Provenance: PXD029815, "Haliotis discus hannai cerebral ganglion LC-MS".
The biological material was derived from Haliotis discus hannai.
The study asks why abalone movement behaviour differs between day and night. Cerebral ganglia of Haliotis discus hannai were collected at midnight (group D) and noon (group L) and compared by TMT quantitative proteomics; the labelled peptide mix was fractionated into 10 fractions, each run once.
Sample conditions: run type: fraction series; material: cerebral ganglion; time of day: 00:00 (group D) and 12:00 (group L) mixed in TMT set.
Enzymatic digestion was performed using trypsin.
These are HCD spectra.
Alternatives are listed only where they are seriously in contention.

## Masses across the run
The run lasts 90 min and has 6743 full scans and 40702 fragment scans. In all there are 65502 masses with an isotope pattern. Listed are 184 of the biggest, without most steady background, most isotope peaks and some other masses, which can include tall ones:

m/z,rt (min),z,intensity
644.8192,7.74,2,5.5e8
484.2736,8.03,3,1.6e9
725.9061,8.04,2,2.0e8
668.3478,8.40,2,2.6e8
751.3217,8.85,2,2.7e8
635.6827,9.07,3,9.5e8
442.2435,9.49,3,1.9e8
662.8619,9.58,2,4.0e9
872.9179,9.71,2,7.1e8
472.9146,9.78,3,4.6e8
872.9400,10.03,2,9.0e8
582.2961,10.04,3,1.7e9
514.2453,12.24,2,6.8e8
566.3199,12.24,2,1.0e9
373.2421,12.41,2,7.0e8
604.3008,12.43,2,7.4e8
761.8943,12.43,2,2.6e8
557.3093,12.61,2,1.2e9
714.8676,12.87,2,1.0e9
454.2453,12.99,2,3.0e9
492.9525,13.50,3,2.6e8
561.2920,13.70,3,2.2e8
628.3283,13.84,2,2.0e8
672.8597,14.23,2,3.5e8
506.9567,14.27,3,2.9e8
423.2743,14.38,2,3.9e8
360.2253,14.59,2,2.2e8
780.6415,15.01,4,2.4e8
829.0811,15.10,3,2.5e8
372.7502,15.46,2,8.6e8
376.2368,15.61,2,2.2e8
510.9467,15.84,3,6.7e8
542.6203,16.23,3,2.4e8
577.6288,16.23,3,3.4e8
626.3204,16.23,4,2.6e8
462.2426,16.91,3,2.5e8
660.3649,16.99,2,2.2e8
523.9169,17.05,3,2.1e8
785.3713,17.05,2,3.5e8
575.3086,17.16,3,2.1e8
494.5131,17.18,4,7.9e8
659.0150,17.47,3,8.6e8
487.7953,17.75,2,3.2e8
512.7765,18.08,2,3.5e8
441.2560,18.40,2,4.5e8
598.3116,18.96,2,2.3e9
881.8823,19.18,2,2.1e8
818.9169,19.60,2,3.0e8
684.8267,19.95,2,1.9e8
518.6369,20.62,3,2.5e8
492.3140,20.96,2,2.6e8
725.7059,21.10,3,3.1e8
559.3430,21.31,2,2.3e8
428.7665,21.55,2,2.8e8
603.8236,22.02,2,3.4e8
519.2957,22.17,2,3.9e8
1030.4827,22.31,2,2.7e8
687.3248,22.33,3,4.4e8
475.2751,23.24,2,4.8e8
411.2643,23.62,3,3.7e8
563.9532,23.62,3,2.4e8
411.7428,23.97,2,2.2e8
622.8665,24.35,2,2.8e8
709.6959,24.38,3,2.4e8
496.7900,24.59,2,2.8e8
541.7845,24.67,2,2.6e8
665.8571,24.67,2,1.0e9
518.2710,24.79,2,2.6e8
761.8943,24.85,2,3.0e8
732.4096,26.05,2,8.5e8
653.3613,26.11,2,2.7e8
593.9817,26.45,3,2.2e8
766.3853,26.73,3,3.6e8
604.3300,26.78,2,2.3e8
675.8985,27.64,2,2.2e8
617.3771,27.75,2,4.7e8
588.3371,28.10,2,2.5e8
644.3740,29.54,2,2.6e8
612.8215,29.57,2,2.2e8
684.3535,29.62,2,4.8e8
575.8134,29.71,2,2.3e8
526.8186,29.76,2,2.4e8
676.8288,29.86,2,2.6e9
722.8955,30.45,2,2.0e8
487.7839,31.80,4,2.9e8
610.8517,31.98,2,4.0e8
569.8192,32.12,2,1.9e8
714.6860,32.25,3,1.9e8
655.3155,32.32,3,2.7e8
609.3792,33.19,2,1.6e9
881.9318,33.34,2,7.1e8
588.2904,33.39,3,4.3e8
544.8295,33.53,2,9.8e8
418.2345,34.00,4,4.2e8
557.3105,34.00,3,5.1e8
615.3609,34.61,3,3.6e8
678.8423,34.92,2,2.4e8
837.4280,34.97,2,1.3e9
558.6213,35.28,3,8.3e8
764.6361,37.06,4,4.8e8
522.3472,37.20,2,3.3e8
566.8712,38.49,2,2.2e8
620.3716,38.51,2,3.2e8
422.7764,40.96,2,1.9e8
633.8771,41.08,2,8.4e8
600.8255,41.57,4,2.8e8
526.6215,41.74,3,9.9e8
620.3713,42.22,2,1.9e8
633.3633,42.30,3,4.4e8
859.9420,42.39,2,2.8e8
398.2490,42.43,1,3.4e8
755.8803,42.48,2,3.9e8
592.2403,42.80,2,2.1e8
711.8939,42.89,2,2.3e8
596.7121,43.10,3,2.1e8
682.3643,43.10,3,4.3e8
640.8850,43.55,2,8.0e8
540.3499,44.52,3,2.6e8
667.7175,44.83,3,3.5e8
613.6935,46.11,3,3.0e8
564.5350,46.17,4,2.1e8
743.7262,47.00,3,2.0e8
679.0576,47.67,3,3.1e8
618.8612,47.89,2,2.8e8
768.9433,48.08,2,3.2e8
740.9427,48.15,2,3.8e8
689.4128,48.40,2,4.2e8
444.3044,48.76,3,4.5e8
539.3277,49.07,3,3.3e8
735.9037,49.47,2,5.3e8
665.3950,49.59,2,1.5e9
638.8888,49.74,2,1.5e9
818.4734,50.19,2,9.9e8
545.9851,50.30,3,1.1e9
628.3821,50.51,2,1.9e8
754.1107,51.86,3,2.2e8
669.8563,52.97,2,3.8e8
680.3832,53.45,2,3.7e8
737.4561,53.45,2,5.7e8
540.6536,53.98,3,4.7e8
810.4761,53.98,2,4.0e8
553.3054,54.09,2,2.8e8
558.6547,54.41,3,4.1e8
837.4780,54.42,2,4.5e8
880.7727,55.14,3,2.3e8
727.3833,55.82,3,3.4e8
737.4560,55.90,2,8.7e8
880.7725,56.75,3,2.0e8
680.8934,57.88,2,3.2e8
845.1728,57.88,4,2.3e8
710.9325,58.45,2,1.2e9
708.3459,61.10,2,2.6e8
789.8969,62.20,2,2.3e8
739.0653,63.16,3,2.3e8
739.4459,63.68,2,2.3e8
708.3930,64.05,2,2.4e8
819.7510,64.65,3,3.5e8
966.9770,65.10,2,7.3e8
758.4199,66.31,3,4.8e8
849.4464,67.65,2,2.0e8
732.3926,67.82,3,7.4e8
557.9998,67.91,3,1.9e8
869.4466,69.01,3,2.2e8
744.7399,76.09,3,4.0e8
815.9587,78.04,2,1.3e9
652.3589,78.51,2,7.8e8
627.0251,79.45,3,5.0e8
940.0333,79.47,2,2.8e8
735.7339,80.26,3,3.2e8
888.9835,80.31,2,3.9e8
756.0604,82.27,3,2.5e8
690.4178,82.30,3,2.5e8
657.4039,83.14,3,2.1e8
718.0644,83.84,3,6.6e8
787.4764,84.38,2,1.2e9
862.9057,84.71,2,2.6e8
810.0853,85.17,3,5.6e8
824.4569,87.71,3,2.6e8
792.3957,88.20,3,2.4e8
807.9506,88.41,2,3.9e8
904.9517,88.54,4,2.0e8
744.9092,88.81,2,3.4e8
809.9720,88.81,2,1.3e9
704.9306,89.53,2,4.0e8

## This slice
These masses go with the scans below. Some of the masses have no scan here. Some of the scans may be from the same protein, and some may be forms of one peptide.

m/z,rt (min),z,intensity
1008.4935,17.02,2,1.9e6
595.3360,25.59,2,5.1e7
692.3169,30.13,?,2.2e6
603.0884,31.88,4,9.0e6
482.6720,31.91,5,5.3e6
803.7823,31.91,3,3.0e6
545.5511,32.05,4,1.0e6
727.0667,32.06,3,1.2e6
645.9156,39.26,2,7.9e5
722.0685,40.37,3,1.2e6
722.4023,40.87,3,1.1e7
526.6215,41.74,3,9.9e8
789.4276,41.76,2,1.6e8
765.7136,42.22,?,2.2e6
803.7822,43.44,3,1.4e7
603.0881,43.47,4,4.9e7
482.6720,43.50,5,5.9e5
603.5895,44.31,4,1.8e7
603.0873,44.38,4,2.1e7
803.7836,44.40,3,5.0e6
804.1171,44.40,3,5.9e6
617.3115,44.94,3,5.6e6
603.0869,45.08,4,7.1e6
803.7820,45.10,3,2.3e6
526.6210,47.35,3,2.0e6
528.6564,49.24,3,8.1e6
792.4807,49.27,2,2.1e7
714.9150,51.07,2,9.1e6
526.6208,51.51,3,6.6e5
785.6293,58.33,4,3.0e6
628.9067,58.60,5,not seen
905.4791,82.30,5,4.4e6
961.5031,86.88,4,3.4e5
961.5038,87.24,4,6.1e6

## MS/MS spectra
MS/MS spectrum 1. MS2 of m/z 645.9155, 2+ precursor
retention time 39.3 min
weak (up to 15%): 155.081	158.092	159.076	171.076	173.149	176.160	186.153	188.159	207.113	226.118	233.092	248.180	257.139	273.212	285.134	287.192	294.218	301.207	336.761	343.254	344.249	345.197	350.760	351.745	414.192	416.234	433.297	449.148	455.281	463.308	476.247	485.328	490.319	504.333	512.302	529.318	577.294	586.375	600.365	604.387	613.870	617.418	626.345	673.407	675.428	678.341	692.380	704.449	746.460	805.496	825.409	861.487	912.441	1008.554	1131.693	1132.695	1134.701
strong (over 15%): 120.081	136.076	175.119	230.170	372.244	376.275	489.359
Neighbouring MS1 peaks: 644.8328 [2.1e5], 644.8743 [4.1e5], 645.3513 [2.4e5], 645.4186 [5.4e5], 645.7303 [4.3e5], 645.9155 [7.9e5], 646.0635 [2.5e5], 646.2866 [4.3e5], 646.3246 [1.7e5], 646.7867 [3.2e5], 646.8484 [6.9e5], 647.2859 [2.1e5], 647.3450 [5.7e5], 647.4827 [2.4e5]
Candidate: [TMT6plex]-AALTSLQK[TMT6plex] with an M+1 precursor
Match probability: 99%
Could also be: none found
From: Hemocyanin type 1 (A0A7R6RYX0, Haliotis discus)
Matched peaks: 376.275: y1, 504.333: y2, 617.418: y3, 704.449: y4, 805.496: y5, 301.207: b1, 372.244: b2, 485.328: b3, 586.375: b4, 673.407: b5, 273.212: a1, 344.249: a2, 230.170: whole tag

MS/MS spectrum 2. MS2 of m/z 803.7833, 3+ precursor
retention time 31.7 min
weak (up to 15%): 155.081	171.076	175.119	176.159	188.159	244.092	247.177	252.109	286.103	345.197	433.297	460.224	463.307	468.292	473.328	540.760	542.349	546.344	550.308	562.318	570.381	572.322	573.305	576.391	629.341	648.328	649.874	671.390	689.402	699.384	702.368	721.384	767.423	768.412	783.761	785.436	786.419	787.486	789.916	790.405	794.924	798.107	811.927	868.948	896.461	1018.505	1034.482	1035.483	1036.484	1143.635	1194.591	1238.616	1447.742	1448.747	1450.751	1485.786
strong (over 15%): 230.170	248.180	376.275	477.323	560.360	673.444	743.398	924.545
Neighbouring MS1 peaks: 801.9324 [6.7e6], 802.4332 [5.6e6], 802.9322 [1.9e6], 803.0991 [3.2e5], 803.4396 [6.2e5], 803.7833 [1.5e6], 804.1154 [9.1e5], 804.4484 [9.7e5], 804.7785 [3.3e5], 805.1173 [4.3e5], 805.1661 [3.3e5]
Candidate: [TMT6plex]-TPLRPFSDNIN[Deamidated]HNPVTK[TMT6plex]
Match probability: 95%
Could also be: none found
From: Hemocyanin type 1 (A0A7R6RYX0, Haliotis discus)
Matched peaks: 376.275: y1, 477.323: y2, 576.391: y3, 673.444: y4, 787.486: y5, 924.545: y6, 1143.635: b8, 572.322: b8(2+), 629.341: b9(2+), 1485.786: b11, 743.398: b11(2+), 811.927: b12(2+), 868.948: b13(2+), 1450.751: y11-18, 798.107: precursor-17(3+), 230.170: whole tag

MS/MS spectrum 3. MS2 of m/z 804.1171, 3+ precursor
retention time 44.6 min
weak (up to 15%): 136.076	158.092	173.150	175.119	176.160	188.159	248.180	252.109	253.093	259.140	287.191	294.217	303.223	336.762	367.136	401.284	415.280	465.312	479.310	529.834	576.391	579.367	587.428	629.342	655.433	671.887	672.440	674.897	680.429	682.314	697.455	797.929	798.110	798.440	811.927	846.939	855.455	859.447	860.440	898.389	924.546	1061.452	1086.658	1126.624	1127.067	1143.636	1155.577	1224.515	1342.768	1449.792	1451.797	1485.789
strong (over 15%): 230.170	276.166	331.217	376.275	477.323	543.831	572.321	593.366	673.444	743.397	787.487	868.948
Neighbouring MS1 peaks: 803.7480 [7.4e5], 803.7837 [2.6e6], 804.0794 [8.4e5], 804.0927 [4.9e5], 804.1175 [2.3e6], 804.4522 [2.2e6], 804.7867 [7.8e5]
Candidate: [TMT6plex]-TPLRPFSDNIN[Deamidated]HNPVTK[TMT6plex] with an M+1 precursor
Match probability: 90%
Could also be: none found
From: Hemocyanin type 1 (A0A7R6RYX0, Haliotis discus)
Matched peaks: 376.275: y1, 477.323: y2, 576.391: y3, 673.444: y4, 787.487: y5, 924.546: y6, 331.217: b1, 697.455: b4, 1143.636: b8, 572.321: b8(2+), 629.342: b9(2+), 1485.789: b11, 743.397: b11(2+), 811.927: b12(2+), 868.948: b13(2+), 655.433: y4-18, 680.429: b4-17, 860.440: b13-17(2+), 303.223: a1, 798.110: precursor-17(3+), 252.109: int HN, 253.093: int N[Deamidated]H, 367.136: int N[Deamidated]HN, 230.170: whole tag, 798.440: precursor-17(3+) M+1

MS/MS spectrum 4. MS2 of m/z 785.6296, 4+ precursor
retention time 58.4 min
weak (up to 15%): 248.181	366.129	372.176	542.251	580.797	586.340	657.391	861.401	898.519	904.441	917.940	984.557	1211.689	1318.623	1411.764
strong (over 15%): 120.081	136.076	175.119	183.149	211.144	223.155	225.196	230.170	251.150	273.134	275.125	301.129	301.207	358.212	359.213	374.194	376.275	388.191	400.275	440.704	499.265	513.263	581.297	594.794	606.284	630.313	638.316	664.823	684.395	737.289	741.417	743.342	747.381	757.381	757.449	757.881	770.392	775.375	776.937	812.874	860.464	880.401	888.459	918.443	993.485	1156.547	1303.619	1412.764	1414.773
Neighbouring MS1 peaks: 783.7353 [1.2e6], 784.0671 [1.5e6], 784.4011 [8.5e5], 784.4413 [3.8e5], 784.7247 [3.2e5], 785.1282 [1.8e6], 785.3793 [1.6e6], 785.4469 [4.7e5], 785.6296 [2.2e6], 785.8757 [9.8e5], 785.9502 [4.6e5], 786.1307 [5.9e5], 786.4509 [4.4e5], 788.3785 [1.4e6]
Candidate: [TMT6plex]-YGMGHLHYASYDPIFYIHHSQTDR with an M+2 precursor
Match probability: 99%
Could also be: none found
From: Hemocyanin type 1 (A0A7R6RYX0, Haliotis discus)
Matched peaks: 175.119: y1, 606.284: y5, 743.342: y6, 372.176: y6(2+), 880.401: y7, 440.704: y7(2+), 993.485: y8, 1156.547: y9, 1303.619: y10, 757.381: y12(2+), 581.297: b3, 638.316: b4, 775.375: b5, 388.191: b5(2+), 888.459: b6, 513.263: b7(2+), 594.794: b8(2+), 630.313: b9(2+), 812.874: b12(2+), 542.251: b12(3+), 861.401: b13(2+), 917.940: b14(2+), 664.823: b10-18(2+), 747.381: a5, 860.464: a6, 183.149: int PI-28, 211.144: int PI, 223.155: int HL-28, 251.150: int HL, 273.134: int HY-28, 275.125: int HH, 301.129: int HY, 358.212: int PIF, 366.129: int SYD, 120.081: imm. F, 136.076: imm. Y, 230.170: whole tag, 757.881: y12(2+) M+1, 918.443: b14(2+) M+1

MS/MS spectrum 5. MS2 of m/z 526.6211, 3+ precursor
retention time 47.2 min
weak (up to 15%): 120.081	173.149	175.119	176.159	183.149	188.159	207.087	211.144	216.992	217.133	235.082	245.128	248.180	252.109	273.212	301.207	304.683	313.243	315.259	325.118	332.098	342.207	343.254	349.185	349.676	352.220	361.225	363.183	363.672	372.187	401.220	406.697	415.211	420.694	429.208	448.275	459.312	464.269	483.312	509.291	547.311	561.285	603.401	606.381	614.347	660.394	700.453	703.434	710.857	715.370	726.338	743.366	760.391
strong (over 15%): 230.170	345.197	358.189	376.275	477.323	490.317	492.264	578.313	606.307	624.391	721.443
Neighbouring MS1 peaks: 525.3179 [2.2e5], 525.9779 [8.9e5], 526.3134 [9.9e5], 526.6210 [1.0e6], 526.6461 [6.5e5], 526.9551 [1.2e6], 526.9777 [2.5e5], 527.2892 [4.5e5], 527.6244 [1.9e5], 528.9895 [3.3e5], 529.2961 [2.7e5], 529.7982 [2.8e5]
Candidate: [TMT6plex]-DFNHNPFTK[TMT6plex]
Match probability: 99%
Could also be: none found
From: Hemocyanin type 1 (A0A7R6RYX0, Haliotis discus)
Matched peaks: 376.275: y1, 477.323: y2, 624.391: y3, 721.443: y4, 361.225: y4(2+), 345.197: b1, 492.264: b2, 606.307: b3, 743.366: b4, 372.187: b4(2+), 429.208: b5(2+), 459.312: y2-18, 606.381: y3-18, 703.434: y4-18, 352.220: y4-18(2+), 726.338: b4-17, 363.183: b4-18(2+), 363.672: b4-17(2+), 420.694: b5-17(2+), 464.269: a2, 578.313: a3, 715.370: a4, 217.133: int PF-28, 245.128: int PF, 252.109: int NH, 120.081: imm. F, 230.170: whole tag

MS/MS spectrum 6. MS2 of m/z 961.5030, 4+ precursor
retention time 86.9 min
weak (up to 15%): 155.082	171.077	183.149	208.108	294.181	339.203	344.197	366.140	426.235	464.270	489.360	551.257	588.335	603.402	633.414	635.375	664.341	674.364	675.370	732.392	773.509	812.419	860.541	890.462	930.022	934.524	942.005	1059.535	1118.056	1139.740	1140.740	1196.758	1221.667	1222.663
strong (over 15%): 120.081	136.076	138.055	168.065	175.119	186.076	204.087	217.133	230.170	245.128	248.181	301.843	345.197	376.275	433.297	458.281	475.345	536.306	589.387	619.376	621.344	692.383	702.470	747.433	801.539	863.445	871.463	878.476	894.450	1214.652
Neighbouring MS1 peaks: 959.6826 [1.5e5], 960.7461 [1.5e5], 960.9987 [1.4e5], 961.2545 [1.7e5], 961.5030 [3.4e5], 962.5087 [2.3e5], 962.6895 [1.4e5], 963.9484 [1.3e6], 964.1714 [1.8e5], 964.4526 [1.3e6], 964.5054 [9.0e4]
Candidate: [TMT6plex]-RHAVPNTLFDYEDLGYNYDNLEISGLNLK[TMT6plex] with an M+1 precursor
Match probability: 85%
Could also be: anything else (15%)
From: Hemocyanin type 1 (A0A7R6RYX0, Haliotis discus)
Matched peaks: 376.275: y1, 489.360: y2, 603.402: y3, 773.509: y5, 860.541: y6, 894.450: b13(2+), 1118.056: b17(2+), 120.081: imm. F, 136.076: imm. Y, 230.170: whole tag

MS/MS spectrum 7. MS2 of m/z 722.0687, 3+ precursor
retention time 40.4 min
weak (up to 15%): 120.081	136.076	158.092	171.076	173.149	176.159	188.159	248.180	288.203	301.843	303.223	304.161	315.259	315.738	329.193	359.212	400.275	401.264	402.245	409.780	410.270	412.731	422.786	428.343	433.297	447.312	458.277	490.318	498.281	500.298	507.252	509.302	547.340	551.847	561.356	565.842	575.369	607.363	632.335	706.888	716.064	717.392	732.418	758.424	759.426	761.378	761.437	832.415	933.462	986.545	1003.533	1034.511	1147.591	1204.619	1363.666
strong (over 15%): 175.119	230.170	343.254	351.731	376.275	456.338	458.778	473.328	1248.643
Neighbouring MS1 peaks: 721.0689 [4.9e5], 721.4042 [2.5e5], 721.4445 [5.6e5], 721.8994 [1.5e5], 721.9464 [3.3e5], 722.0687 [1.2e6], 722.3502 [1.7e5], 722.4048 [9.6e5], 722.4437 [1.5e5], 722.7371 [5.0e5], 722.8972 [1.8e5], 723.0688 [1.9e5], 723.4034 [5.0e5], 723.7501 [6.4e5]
Candidate: [TMT6plex]-K[TMT6plex]DVN[Deamidated]TLTTAETENLR
Match probability: 99%
Could also be: none found
From: Hemocyanin type 1 (A0A7R6RYX0, Haliotis discus)
Matched peaks: 175.119: y1, 288.203: y2, 402.245: y3, 632.335: y5, 761.378: y6, 832.415: y7, 933.462: y8, 1034.511: y9, 1147.591: y10, 1248.643: y11, 1363.666: y12, 351.731: b2(2+), 401.264: b3(2+), 458.778: b4(2+), 509.302: b5(2+), 565.842: b6(2+), 158.092: y1-17, 500.298: b5-18(2+), 607.363: b7-18(2+), 758.424: b10-17(2+), 716.064: precursor-18(3+), 230.170: whole tag

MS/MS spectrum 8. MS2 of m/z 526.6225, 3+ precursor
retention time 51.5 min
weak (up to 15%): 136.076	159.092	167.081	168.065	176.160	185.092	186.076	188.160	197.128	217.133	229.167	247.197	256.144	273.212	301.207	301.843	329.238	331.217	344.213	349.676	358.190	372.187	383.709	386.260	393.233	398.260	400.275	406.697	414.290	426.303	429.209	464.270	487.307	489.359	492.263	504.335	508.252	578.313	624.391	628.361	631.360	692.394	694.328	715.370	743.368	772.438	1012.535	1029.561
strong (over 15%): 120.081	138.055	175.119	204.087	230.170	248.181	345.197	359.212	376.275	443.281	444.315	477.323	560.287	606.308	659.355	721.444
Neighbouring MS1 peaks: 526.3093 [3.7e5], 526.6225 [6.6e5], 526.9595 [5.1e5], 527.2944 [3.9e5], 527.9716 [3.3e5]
The same precursor as scan 5, but 4 min later. Recurring here: scan 5's b3, b4, b4(2+), b5(2+), y1, y2, y3 and y4.
Candidate: [TMT6plex]-DFNHNPFTK[TMT6plex]
Match probability: 99%
Could also be: none found
From: Hemocyanin type 1 (A0A7R6RYX0, Haliotis discus)
Matched peaks: 376.275: y1, 477.323: y2, 624.391: y3, 721.444: y4, 345.197: b1, 492.263: b2, 606.308: b3, 743.368: b4, 372.187: b4(2+), 429.209: b5(2+), 464.270: a2, 578.313: a3, 715.370: a4, 120.081: imm. F, 230.170: whole tag

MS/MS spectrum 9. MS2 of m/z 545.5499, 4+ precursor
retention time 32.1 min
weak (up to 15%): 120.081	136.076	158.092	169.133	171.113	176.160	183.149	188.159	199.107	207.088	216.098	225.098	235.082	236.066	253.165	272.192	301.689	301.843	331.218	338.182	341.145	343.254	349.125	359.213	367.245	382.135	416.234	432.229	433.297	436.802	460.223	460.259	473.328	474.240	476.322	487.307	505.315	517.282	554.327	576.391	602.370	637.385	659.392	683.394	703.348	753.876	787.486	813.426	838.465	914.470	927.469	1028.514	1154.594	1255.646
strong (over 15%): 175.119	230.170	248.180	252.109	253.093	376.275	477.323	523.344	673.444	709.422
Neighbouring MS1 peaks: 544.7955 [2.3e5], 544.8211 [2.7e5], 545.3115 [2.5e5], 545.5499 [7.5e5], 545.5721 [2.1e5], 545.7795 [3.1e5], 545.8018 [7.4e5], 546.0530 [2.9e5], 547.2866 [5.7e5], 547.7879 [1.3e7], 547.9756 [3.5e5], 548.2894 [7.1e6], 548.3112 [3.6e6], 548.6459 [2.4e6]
Compared with scan 2, the neutral mass is about 230.16 Da lighter. Shared peaks include that scan's y1, y2, y3, y4 and y5. Shifted by that mass, divided by the ion's charge: scan 2's b11 to 1255.646, b13(2+) to 753.876.
Candidate: TPLRPFSDNINHNPVTK[TMT6plex]
Match probability: 99%
Could also be: none found
From: Hemocyanin type 1 (A0A7R6RYX0, Haliotis discus)
Matched peaks: 376.275: y1, 477.323: y2, 576.391: y3, 673.444: y4, 787.486: y5, 199.107: b2, 914.470: b8, 1028.514: b9, 1255.646: b11, 753.876: b13(2+), 171.113: a2, 367.245: int PLR, 120.081: imm. F, 230.170: whole tag

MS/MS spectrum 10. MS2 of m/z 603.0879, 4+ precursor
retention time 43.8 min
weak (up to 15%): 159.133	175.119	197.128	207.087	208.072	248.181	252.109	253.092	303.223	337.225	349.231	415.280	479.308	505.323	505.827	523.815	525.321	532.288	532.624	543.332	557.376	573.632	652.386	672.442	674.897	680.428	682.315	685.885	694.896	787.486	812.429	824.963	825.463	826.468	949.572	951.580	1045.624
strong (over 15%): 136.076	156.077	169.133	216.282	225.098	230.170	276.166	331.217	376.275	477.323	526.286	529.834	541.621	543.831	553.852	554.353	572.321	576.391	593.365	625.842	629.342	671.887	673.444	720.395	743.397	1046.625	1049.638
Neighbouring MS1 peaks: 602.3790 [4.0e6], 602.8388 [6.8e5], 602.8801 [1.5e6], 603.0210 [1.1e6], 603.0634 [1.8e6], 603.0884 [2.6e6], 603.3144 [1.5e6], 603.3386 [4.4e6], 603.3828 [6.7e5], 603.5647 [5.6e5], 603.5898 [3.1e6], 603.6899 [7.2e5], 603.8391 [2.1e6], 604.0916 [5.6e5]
The same neutral mass as scan 2, in a different charge state, but 12 min later. Shared peaks include that scan's b8(2+), b9(2+), b11(2+), y1, y2, y3, y4 and y5.
Candidate: [TMT6plex]-TPLRPFSDNIN[Deamidated]HNPVTK[TMT6plex]
Match probability: 98%
Could also be: none found
From: Hemocyanin type 1 (A0A7R6RYX0, Haliotis discus)
Matched peaks: 376.275: y1, 477.323: y2, 576.391: y3, 673.444: y4, 337.225: y4(2+), 787.486: y5, 331.217: b1, 349.231: b4(2+), 572.321: b8(2+), 629.342: b9(2+), 685.885: b10(2+), 743.397: b11(2+), 541.621: b12(3+), 680.428: b4-17, 303.223: a1, 230.170: whole tag

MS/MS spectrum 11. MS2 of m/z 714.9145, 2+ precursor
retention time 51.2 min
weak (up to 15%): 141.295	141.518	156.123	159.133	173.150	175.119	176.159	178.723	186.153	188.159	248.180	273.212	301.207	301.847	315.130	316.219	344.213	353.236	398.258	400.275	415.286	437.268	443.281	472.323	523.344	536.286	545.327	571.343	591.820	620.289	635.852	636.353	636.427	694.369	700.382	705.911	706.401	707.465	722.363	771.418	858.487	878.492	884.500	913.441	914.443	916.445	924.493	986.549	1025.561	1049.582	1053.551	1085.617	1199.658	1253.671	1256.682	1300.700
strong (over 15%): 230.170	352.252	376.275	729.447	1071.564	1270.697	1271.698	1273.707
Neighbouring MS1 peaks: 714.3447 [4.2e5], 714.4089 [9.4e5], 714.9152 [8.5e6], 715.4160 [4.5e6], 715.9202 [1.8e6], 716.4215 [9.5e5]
Candidate: [TMT6plex]-NVQEALFK[TMT6plex] + a sodium ion in place of a proton (+21.982 Da) (site open)
Match probability: 40%
Could also be: anything else (60%)
From: Hemocyanin type 1 (A0A7R6RYX0, Haliotis discus), if the peptide is right
Matched peaks: 376.275: y1, 523.344: y2, 636.427: y3, 707.465: y4, 858.487: y5, 986.549: y6, 1085.617: y7, 344.213: b1, 443.281: b2, 571.343: b3, 722.363: b4, 1053.551: b7, 316.219: a1, 415.286: a2, 694.369: a4, 1025.561: a7, 705.911: precursor-18(2+), 706.401: precursor-17(2+), 230.170: whole tag

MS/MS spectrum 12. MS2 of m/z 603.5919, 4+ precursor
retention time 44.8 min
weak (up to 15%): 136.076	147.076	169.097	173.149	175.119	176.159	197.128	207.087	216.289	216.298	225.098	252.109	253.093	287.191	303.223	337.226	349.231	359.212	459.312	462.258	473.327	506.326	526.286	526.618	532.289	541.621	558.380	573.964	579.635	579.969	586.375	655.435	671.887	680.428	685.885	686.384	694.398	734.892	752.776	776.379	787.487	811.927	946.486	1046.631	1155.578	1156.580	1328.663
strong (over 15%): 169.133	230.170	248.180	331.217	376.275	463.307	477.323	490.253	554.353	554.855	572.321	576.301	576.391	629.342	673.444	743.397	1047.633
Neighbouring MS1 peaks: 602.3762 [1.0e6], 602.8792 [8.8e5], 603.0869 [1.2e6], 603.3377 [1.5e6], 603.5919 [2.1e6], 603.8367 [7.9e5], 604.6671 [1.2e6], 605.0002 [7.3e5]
Candidate: [TMT6plex]-TPLRPFSDNIN[Deamidated]HNPVTK[TMT6plex] with an M+2 precursor
Match probability: 90%
Could also be: none found
From: Hemocyanin type 1 (A0A7R6RYX0, Haliotis discus)
Matched peaks: 376.275: y1, 477.323: y2, 576.391: y3, 673.444: y4, 337.226: y4(2+), 787.487: y5, 490.253: y11(3+), 331.217: b1, 349.231: b4(2+), 572.321: b8(2+), 629.342: b9(2+), 685.885: b10(2+), 743.397: b11(2+), 811.927: b12(2+), 541.621: b12(3+), 579.635: b13(3+), 459.312: y2-18, 558.380: y3-18, 655.435: y4-18, 680.428: b4-17, 303.223: a1, 169.133: int PV-28, 197.128: int PV, 225.098: int N[Deamidated]H-28, 252.109: int HN, 253.093: int N[Deamidated]H, 230.170: whole tag, 579.969: b13(3+) M+1, 686.384: b10(2+) M+1

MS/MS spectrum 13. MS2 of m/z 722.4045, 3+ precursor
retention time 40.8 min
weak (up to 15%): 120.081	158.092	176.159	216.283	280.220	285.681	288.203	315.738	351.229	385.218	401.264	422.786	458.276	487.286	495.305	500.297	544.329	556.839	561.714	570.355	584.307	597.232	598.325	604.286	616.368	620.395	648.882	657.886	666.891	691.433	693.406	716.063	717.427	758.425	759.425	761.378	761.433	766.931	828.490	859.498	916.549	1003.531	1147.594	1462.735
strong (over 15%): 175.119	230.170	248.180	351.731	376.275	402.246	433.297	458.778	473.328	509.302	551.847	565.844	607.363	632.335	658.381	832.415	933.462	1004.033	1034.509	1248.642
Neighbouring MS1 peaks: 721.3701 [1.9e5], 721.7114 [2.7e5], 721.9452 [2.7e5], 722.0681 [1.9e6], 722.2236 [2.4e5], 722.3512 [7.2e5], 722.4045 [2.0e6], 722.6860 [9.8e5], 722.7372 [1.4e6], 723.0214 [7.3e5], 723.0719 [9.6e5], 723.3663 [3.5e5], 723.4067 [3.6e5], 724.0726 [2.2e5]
Candidate: [TMT6plex]-K[TMT6plex]DVN[Deamidated]TLTTAETENLR with an M+1 precursor
Match probability: 90%
Could also be: none found
From: Hemocyanin type 1 (A0A7R6RYX0, Haliotis discus)
Matched peaks: 175.119: y1, 288.203: y2, 402.246: y3, 632.335: y5, 761.378: y6, 832.415: y7, 933.462: y8, 1034.509: y9, 1147.594: y10, 1248.642: y11, 1462.735: y13, 351.731: b2(2+), 401.264: b3(2+), 916.549: b4, 458.778: b4(2+), 509.302: b5(2+), 565.844: b6(2+), 616.368: b7(2+), 666.891: b8(2+), 766.931: b10(2+), 158.092: y1-17, 385.218: y3-17, 500.297: b5-18(2+), 556.839: b6-18(2+), 607.363: b7-18(2+), 657.886: b8-18(2+), 658.381: b8-17(2+), 693.406: b9-18(2+), 758.425: b10-17(2+), 716.063: precursor-18(3+), 230.170: whole tag

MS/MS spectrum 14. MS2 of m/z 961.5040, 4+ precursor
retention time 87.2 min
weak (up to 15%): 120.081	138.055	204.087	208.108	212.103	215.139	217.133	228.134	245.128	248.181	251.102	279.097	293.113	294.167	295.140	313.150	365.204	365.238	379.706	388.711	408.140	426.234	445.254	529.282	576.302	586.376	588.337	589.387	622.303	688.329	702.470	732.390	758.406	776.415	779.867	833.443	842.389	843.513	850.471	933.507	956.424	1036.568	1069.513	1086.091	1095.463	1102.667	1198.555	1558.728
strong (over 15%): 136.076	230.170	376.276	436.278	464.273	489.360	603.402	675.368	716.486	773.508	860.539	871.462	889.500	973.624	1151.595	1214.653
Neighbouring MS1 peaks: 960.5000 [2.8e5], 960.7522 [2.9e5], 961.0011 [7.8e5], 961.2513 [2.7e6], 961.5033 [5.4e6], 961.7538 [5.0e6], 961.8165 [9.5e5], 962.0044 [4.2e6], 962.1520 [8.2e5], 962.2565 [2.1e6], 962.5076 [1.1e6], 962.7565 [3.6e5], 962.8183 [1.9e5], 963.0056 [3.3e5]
Candidate: [TMT6plex]-RHAVPNTLFDYEDLGYNYDNLEISGLNLK[TMT6plex] with an M+1 precursor
Match probability: 80%
Could also be: anything else (20%)
From: Hemocyanin type 1 (A0A7R6RYX0, Haliotis discus), if the peptide is right
Matched peaks: 376.276: y1, 489.360: y2, 603.402: y3, 716.486: y4, 773.508: y5, 860.539: y6, 973.624: y7, 1102.667: y8, 586.376: y3-17, 843.513: y6-17, 295.140: int PNT-18, 313.150: int PNT, 408.140: int DYE, 426.234: int PNTL, 688.329: int PNTLFD, 120.081: imm. F, 136.076: imm. Y, 230.170: whole tag

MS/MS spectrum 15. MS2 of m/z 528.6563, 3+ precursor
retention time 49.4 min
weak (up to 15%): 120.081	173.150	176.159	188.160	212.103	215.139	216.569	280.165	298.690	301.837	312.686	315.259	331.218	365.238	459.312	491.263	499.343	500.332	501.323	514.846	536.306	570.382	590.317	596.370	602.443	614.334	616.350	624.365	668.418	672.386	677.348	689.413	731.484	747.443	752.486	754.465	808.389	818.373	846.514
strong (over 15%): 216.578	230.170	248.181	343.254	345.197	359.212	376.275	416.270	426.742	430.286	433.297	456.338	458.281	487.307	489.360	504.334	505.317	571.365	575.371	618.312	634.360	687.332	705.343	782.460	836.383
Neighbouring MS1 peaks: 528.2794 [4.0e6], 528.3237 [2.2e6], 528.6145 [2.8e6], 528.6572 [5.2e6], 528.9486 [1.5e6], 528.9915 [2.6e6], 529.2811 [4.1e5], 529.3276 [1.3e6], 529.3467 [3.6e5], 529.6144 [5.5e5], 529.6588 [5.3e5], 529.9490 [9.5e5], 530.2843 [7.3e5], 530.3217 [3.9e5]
Candidate: [TMT6plex]-SVAHIDELIK[TMT6plex] with an M+1 precursor
Match probability: 99%
Could also be: none found
From: Hemocyanin type 1 (A0A7R6RYX0, Haliotis discus)
Matched peaks: 376.275: y1, 489.360: y2, 602.443: y3, 731.484: y4, 846.514: y5, 416.270: b2, 487.307: b3, 624.365: b4, 312.686: b4(2+), 426.742: b6(2+), 491.263: b7(2+), 459.312: a3, 596.370: a4, 230.170: whole tag

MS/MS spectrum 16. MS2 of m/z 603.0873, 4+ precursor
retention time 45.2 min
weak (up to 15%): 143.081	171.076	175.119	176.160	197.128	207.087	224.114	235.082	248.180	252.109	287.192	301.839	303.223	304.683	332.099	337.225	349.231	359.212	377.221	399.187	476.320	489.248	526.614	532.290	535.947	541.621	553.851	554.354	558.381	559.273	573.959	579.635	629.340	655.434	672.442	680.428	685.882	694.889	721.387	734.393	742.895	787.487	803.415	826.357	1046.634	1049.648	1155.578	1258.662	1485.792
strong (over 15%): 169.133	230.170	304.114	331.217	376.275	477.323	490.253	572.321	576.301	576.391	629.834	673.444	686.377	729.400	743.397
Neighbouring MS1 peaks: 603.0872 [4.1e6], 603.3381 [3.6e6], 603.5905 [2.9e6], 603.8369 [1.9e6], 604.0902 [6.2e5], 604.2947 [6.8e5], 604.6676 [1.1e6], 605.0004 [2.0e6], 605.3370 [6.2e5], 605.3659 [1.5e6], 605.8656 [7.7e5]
Same precursor as scan 10. A modification may sit on another residue here, which would move the fragments between the two sites. Shared peaks include that scan's b11(2+), b12(3+), y1, y2, y3, y4, y4(2+) and y5.
Candidate: [TMT6plex]-TPLRPFSDN[Deamidated]INHNPVTK[TMT6plex]
Match probability: 98%
Could also be: none found
From: Hemocyanin type 1 (A0A7R6RYX0, Haliotis discus)
Matched peaks: 376.275: y1, 477.323: y2, 576.391: y3, 673.444: y4, 337.225: y4(2+), 787.487: y5, 490.253: y11(3+), 331.217: b1, 349.231: b4(2+), 572.321: b8(2+), 1258.662: b9, 629.834: b9(2+), 686.377: b10(2+), 1485.792: b11, 743.397: b11(2+), 541.621: b12(3+), 579.635: b13(3+), 558.381: y3-18, 655.434: y4-18, 680.428: b4-17, 734.393: b11-18(2+), 803.415: b12-17(2+), 303.223: a1, 169.133: int PV-28, 197.128: int PV, 224.114: int NH-28, 252.109: int NH, 230.170: whole tag

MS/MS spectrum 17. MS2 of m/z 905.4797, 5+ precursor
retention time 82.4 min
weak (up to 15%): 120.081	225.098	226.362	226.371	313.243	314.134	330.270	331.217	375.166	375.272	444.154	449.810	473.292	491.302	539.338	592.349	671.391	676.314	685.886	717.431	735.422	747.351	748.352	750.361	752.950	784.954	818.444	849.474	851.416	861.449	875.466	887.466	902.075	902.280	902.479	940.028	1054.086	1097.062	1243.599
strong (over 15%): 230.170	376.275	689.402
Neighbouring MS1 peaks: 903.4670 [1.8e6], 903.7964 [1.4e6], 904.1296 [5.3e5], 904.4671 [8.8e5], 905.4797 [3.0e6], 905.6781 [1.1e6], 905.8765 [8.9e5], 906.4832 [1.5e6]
Candidate: [TMT6plex]-TPLK[TMT6plex]PFSFGAPYNLN[Deamidated]SHTQEFSK[TMT6plex]PEDTFDYK[TMT6plex]
Match probability: 60%
Could also be: [TMT6plex]-TPLK[TMT6plex]PFSFGAPYNLNSHTQEFSK[TMT6plex]PEDTFDYK[TMT6plex] with an M+1 precursor (20%); [TMT6plex]-TPLK[TMT6plex]PFSFGAPYN[Deamidated]LNSHTQEFSK[TMT6plex]PEDTFDYK[TMT6plex] (5%)
Deamidation and a 13C precursor both add about 1 Da.
From: Hemocyanin type 1 (A0A7R6RYX0, Haliotis discus)
Matched peaks for the leading candidate: 376.275: y1, 539.338: y2, 902.479: y5, 1243.599: y8, 1097.062: y14(2+), 331.217: b1, 449.810: b4(2+), 717.431: b9(2+), 752.950: b10(2+), 940.028: b13(2+), 1054.086: b15(2+), 902.075: precursor-17(5+), 375.166: int PYN, 671.391: int SK[TMT6plex]PE, 120.081: imm. F, 230.170: whole tag, 902.280: precursor-17(5+) M+1

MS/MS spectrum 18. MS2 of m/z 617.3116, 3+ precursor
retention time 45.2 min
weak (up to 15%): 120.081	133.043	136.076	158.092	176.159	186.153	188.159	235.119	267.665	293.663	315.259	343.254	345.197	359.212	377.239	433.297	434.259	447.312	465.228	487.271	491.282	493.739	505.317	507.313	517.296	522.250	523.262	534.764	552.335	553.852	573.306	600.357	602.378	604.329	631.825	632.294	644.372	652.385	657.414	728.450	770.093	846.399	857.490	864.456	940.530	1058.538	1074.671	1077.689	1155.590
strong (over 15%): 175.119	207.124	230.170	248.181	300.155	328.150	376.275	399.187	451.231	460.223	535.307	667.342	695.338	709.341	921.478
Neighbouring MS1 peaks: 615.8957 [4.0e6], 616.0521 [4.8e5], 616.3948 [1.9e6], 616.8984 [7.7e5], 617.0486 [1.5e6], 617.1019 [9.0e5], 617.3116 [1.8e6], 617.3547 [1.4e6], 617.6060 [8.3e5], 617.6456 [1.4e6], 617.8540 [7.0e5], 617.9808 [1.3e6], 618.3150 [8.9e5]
Candidate: [TMT6plex]-ILGGSAEM[Oxidation]HWAYNR
Match probability: 90%
Could also be: none found
From: Hemocyanin type 1 (A0A7R6RYX0, Haliotis discus)
Matched peaks: 175.119: y1, 523.262: y4, 709.341: y5, 846.399: y6, 343.254: b1, 657.414: b5, 728.450: b6, 857.490: b7, 158.092: y1-17, 940.530: b8-64, 315.259: a1, 136.076: imm. Y, 230.170: whole tag

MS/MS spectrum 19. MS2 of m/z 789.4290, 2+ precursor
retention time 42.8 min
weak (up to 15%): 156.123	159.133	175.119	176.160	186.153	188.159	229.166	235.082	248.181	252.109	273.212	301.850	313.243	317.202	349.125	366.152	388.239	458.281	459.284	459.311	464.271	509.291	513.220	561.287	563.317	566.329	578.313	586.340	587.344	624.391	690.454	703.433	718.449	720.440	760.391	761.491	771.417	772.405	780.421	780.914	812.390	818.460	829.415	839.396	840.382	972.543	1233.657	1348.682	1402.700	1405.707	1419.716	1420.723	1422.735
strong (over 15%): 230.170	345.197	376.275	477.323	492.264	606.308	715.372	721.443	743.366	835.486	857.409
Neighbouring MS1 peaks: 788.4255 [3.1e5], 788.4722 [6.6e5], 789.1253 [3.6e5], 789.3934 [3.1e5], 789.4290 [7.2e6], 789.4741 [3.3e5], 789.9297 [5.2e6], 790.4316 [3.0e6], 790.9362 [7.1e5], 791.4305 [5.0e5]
Same neutral mass as scan 5, in a different charge state, but 4 min earlier. Shared peaks include scan 5's b1, b2, b3, b4, y1, y2, y3 and y4.
Candidate: [TMT6plex]-DFNHNPFTK[TMT6plex]
Match probability: 99%
Could also be: none found
From: Hemocyanin type 1 (A0A7R6RYX0, Haliotis discus)
Matched peaks: 376.275: y1, 477.323: y2, 624.391: y3, 721.443: y4, 835.486: y5, 972.543: y6, 1233.657: y8, 345.197: b1, 492.264: b2, 606.308: b3, 743.366: b4, 857.409: b5, 459.311: y2-18, 703.433: y4-18, 818.460: y5-17, 839.396: b5-18, 840.382: b5-17, 317.202: a1, 464.271: a2, 578.313: a3, 715.372: a4, 829.415: a5, 780.421: precursor-18(2+), 780.914: precursor-17(2+), 252.109: int NH, 366.152: int NHN, 513.220: int FNHN, 230.170: whole tag

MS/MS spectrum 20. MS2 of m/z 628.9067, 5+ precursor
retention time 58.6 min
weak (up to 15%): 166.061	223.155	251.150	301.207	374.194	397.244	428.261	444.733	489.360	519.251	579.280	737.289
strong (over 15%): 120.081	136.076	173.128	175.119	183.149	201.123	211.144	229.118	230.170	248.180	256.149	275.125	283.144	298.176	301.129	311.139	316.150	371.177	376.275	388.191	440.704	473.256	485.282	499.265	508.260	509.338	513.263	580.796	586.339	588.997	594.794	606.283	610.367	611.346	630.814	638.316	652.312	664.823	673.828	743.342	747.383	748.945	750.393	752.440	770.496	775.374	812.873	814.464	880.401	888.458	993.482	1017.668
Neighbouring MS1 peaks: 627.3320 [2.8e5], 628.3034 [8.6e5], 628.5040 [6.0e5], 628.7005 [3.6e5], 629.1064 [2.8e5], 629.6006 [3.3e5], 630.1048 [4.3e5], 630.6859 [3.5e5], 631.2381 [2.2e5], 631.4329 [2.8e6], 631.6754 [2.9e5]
Candidate: [TMT6plex]-YGMGHLHYASYDPIFYIHHSQTDR with an M+3 precursor
Match probability: 99%
Could also be: none found
From: Hemocyanin type 1 (A0A7R6RYX0, Haliotis discus)
Matched peaks: 175.119: y1, 519.251: y4, 606.283: y5, 743.342: y6, 880.401: y7, 440.704: y7(2+), 993.482: y8, 652.312: y10(2+), 638.316: b4, 775.374: b5, 388.191: b5(2+), 888.458: b6, 444.733: b6(2+), 513.263: b7(2+), 594.794: b8(2+), 673.828: b10(2+), 812.873: b12(2+), 664.823: b10-18(2+), 747.383: a5, 183.149: int PI-28, 211.144: int PI, 223.155: int HL-28, 251.150: int HL, 275.125: int HH, 283.144: int FY-28, 301.129: int HY, 311.139: int FY, 120.081: imm. F, 136.076: imm. Y, 230.170: whole tag

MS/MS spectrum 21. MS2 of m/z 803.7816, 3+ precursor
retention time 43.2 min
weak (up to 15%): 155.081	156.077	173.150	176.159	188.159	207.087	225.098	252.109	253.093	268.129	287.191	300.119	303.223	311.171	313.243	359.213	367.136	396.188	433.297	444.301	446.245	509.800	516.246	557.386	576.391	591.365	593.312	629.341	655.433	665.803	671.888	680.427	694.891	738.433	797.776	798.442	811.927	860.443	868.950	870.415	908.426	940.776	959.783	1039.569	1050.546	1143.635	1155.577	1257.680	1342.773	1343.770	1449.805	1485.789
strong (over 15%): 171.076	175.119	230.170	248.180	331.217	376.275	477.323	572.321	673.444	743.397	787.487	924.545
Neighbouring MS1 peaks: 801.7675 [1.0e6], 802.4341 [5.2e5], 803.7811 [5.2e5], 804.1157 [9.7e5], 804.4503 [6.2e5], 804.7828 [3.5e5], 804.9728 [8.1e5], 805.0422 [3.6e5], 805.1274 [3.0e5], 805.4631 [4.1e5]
The same neutral mass as scan 10, in a different charge state. The peaks in common include that scan's b8(2+), b9(2+), b11(2+), y1, y2, y3, y4 and y5.
Candidate: [TMT6plex]-TPLRPFSDNIN[Deamidated]HNPVTK[TMT6plex]
Match probability: 98%
Could also be: none found
From: Hemocyanin type 1 (A0A7R6RYX0, Haliotis discus)
Matched peaks: 376.275: y1, 477.323: y2, 576.391: y3, 673.444: y4, 787.487: y5, 924.545: y6, 1039.569: y7, 331.217: b1, 1143.635: b8, 572.321: b8(2+), 1257.680: b9, 629.341: b9(2+), 1485.789: b11, 743.397: b11(2+), 811.927: b12(2+), 868.950: b13(2+), 655.433: y4-18, 680.427: b4-17, 860.443: b13-17(2+), 303.223: a1, 797.776: precursor-18(3+), 225.098: int N[Deamidated]H-28, 252.109: int HN, 253.093: int N[Deamidated]H, 311.171: int NPV, 367.136: int N[Deamidated]HN, 230.170: whole tag

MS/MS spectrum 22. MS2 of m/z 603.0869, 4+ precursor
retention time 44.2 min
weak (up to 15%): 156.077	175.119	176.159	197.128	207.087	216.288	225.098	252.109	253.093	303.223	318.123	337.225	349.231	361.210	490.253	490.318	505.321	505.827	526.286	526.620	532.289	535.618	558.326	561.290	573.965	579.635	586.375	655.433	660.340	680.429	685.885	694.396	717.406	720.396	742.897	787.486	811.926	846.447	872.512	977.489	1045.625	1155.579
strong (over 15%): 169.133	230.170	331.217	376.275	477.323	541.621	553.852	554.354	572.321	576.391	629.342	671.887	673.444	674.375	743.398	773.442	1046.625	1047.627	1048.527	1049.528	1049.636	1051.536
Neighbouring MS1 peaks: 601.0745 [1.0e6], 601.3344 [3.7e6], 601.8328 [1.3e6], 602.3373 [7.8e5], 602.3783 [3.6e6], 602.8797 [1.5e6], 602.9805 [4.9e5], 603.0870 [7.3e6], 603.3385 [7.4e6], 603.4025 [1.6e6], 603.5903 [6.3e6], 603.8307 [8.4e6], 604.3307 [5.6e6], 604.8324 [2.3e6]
The same precursor as scan 16. A modification may sit on another residue here, which would move the fragments between the two sites. Recurring here: scan 16's b13(3+), y1, y2, y3, y4, y4(2+), y5 and y11(3+).
Candidate: [TMT6plex]-TPLRPFSDNIN[Deamidated]HNPVTK[TMT6plex]
Match probability: 98%
Could also be: none found
From: Hemocyanin type 1 (A0A7R6RYX0, Haliotis discus)
Matched peaks: 376.275: y1, 477.323: y2, 576.391: y3, 673.444: y4, 337.225: y4(2+), 787.486: y5, 490.253: y11(3+), 331.217: b1, 349.231: b4(2+), 572.321: b8(2+), 629.342: b9(2+), 685.885: b10(2+), 743.398: b11(2+), 811.926: b12(2+), 541.621: b12(3+), 579.635: b13(3+), 655.433: y4-18, 680.429: b4-17, 303.223: a1, 169.133: int PV-28, 197.128: int PV, 225.098: int N[Deamidated]H-28, 252.109: int HN, 253.093: int N[Deamidated]H, 230.170: whole tag

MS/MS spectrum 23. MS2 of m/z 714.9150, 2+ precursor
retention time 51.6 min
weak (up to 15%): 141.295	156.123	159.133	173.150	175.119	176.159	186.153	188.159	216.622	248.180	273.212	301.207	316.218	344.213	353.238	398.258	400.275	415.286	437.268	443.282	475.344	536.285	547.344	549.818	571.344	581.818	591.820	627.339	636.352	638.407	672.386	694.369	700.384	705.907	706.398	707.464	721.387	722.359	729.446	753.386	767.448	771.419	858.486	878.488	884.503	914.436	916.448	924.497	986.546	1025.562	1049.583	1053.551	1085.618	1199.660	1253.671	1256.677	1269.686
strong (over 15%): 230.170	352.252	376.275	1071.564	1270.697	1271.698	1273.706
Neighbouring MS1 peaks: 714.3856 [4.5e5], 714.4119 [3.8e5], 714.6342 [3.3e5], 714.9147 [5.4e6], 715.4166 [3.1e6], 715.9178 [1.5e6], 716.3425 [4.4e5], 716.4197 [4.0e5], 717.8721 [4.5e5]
Candidate: not identified

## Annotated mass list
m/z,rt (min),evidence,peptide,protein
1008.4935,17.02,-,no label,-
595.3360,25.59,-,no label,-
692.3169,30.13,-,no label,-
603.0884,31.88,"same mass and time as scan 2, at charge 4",[TMT6plex]-TPLRPFSDNIN[Deamidated]HNPVTK[TMT6plex],Hemocyanin type 1 (A0A7R6RYX0)
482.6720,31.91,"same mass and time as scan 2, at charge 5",[TMT6plex]-TPLRPFSDNIN[Deamidated]HNPVTK[TMT6plex],Hemocyanin type 1 (A0A7R6RYX0)
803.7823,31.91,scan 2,[TMT6plex]-TPLRPFSDNIN[Deamidated]HNPVTK[TMT6plex],Hemocyanin type 1 (A0A7R6RYX0)
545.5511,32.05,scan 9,TPLRPFSDNINHNPVTK[TMT6plex],Hemocyanin type 1 (A0A7R6RYX0)
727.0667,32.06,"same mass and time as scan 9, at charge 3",TPLRPFSDNINHNPVTK[TMT6plex],Hemocyanin type 1 (A0A7R6RYX0)
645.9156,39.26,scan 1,[TMT6plex]-AALTSLQK[TMT6plex] with an M+1 precursor,Hemocyanin type 1 (A0A7R6RYX0)
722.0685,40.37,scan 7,[TMT6plex]-K[TMT6plex]DVN[Deamidated]TLTTAETENLR,Hemocyanin type 1 (A0A7R6RYX0)
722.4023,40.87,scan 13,[TMT6plex]-K[TMT6plex]DVN[Deamidated]TLTTAETENLR with an M+1 precursor,Hemocyanin type 1 (A0A7R6RYX0)
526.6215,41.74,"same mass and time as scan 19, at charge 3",[TMT6plex]-DFNHNPFTK[TMT6plex],Hemocyanin type 1 (A0A7R6RYX0)
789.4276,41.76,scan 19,[TMT6plex]-DFNHNPFTK[TMT6plex],Hemocyanin type 1 (A0A7R6RYX0)
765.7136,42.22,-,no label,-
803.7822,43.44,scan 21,[TMT6plex]-TPLRPFSDNIN[Deamidated]HNPVTK[TMT6plex],Hemocyanin type 1 (A0A7R6RYX0)
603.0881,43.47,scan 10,[TMT6plex]-TPLRPFSDNIN[Deamidated]HNPVTK[TMT6plex],Hemocyanin type 1 (A0A7R6RYX0)
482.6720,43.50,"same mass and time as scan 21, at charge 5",[TMT6plex]-TPLRPFSDNIN[Deamidated]HNPVTK[TMT6plex],Hemocyanin type 1 (A0A7R6RYX0)
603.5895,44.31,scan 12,[TMT6plex]-TPLRPFSDNIN[Deamidated]HNPVTK[TMT6plex] with an M+2 precursor,Hemocyanin type 1 (A0A7R6RYX0)
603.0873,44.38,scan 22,[TMT6plex]-TPLRPFSDNIN[Deamidated]HNPVTK[TMT6plex],Hemocyanin type 1 (A0A7R6RYX0)
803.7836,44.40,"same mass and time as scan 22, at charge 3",[TMT6plex]-TPLRPFSDNIN[Deamidated]HNPVTK[TMT6plex],Hemocyanin type 1 (A0A7R6RYX0)
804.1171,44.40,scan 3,[TMT6plex]-TPLRPFSDNIN[Deamidated]HNPVTK[TMT6plex] with an M+1 precursor,Hemocyanin type 1 (A0A7R6RYX0)
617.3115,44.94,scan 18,[TMT6plex]-ILGGSAEM[Oxidation]HWAYNR,Hemocyanin type 1 (A0A7R6RYX0)
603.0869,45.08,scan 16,[TMT6plex]-TPLRPFSDN[Deamidated]INHNPVTK[TMT6plex],Hemocyanin type 1 (A0A7R6RYX0)
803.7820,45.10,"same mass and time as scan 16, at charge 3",[TMT6plex]-TPLRPFSDN[Deamidated]INHNPVTK[TMT6plex],Hemocyanin type 1 (A0A7R6RYX0)
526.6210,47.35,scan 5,[TMT6plex]-DFNHNPFTK[TMT6plex],Hemocyanin type 1 (A0A7R6RYX0)
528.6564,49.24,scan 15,[TMT6plex]-SVAHIDELIK[TMT6plex] with an M+1 precursor,Hemocyanin type 1 (A0A7R6RYX0)
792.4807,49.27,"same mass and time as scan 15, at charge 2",[TMT6plex]-SVAHIDELIK[TMT6plex] with an M+1 precursor,Hemocyanin type 1 (A0A7R6RYX0)
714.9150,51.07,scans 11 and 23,"[TMT6plex]-NVQEALFK[TMT6plex], carrying a sodium ion in place of a proton (+21.982 Da) at an undetermined site (only a guess)","Hemocyanin type 1 (A0A7R6RYX0), if the peptide is right"
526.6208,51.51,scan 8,[TMT6plex]-DFNHNPFTK[TMT6plex],Hemocyanin type 1 (A0A7R6RYX0)
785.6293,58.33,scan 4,[TMT6plex]-YGMGHLHYASYDPIFYIHHSQTDR with an M+2 precursor,Hemocyanin type 1 (A0A7R6RYX0)
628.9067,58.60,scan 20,[TMT6plex]-YGMGHLHYASYDPIFYIHHSQTDR with an M+3 precursor,Hemocyanin type 1 (A0A7R6RYX0)
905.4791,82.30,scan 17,[TMT6plex]-TPLK[TMT6plex]PFSFGAPYNLN[Deamidated]SHTQEFSK[TMT6plex]PEDTFDYK[TMT6plex] (uncertain),Hemocyanin type 1 (A0A7R6RYX0)
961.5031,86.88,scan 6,[TMT6plex]-RHAVPNTLFDYEDLGYNYDNLEISGLNLK[TMT6plex] with an M+1 precursor,Hemocyanin type 1 (A0A7R6RYX0)
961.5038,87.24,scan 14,[TMT6plex]-RHAVPNTLFDYEDLGYNYDNLEISGLNLK[TMT6plex] with an M+1 precursor (uncertain),"Hemocyanin type 1 (A0A7R6RYX0), if the peptide is right"

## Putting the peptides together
- Scans 1, 2, 3, 4, 5, 6, 7, 8, 9, 10, 12, 13, 15, 16, 17, 18, 19, 20, 21 and 22: 9 peptides of Hemocyanin type 1 (A0A7R6RYX0, Haliotis discus). These scans cover residues 1879-1902, 1930-1960, 1975-1984, 2120-2127, 2351-2388, 2437-2450, 2525-2539 and 2753-2769 of its 3420 residues. Scans 11 and 14 may belong here too.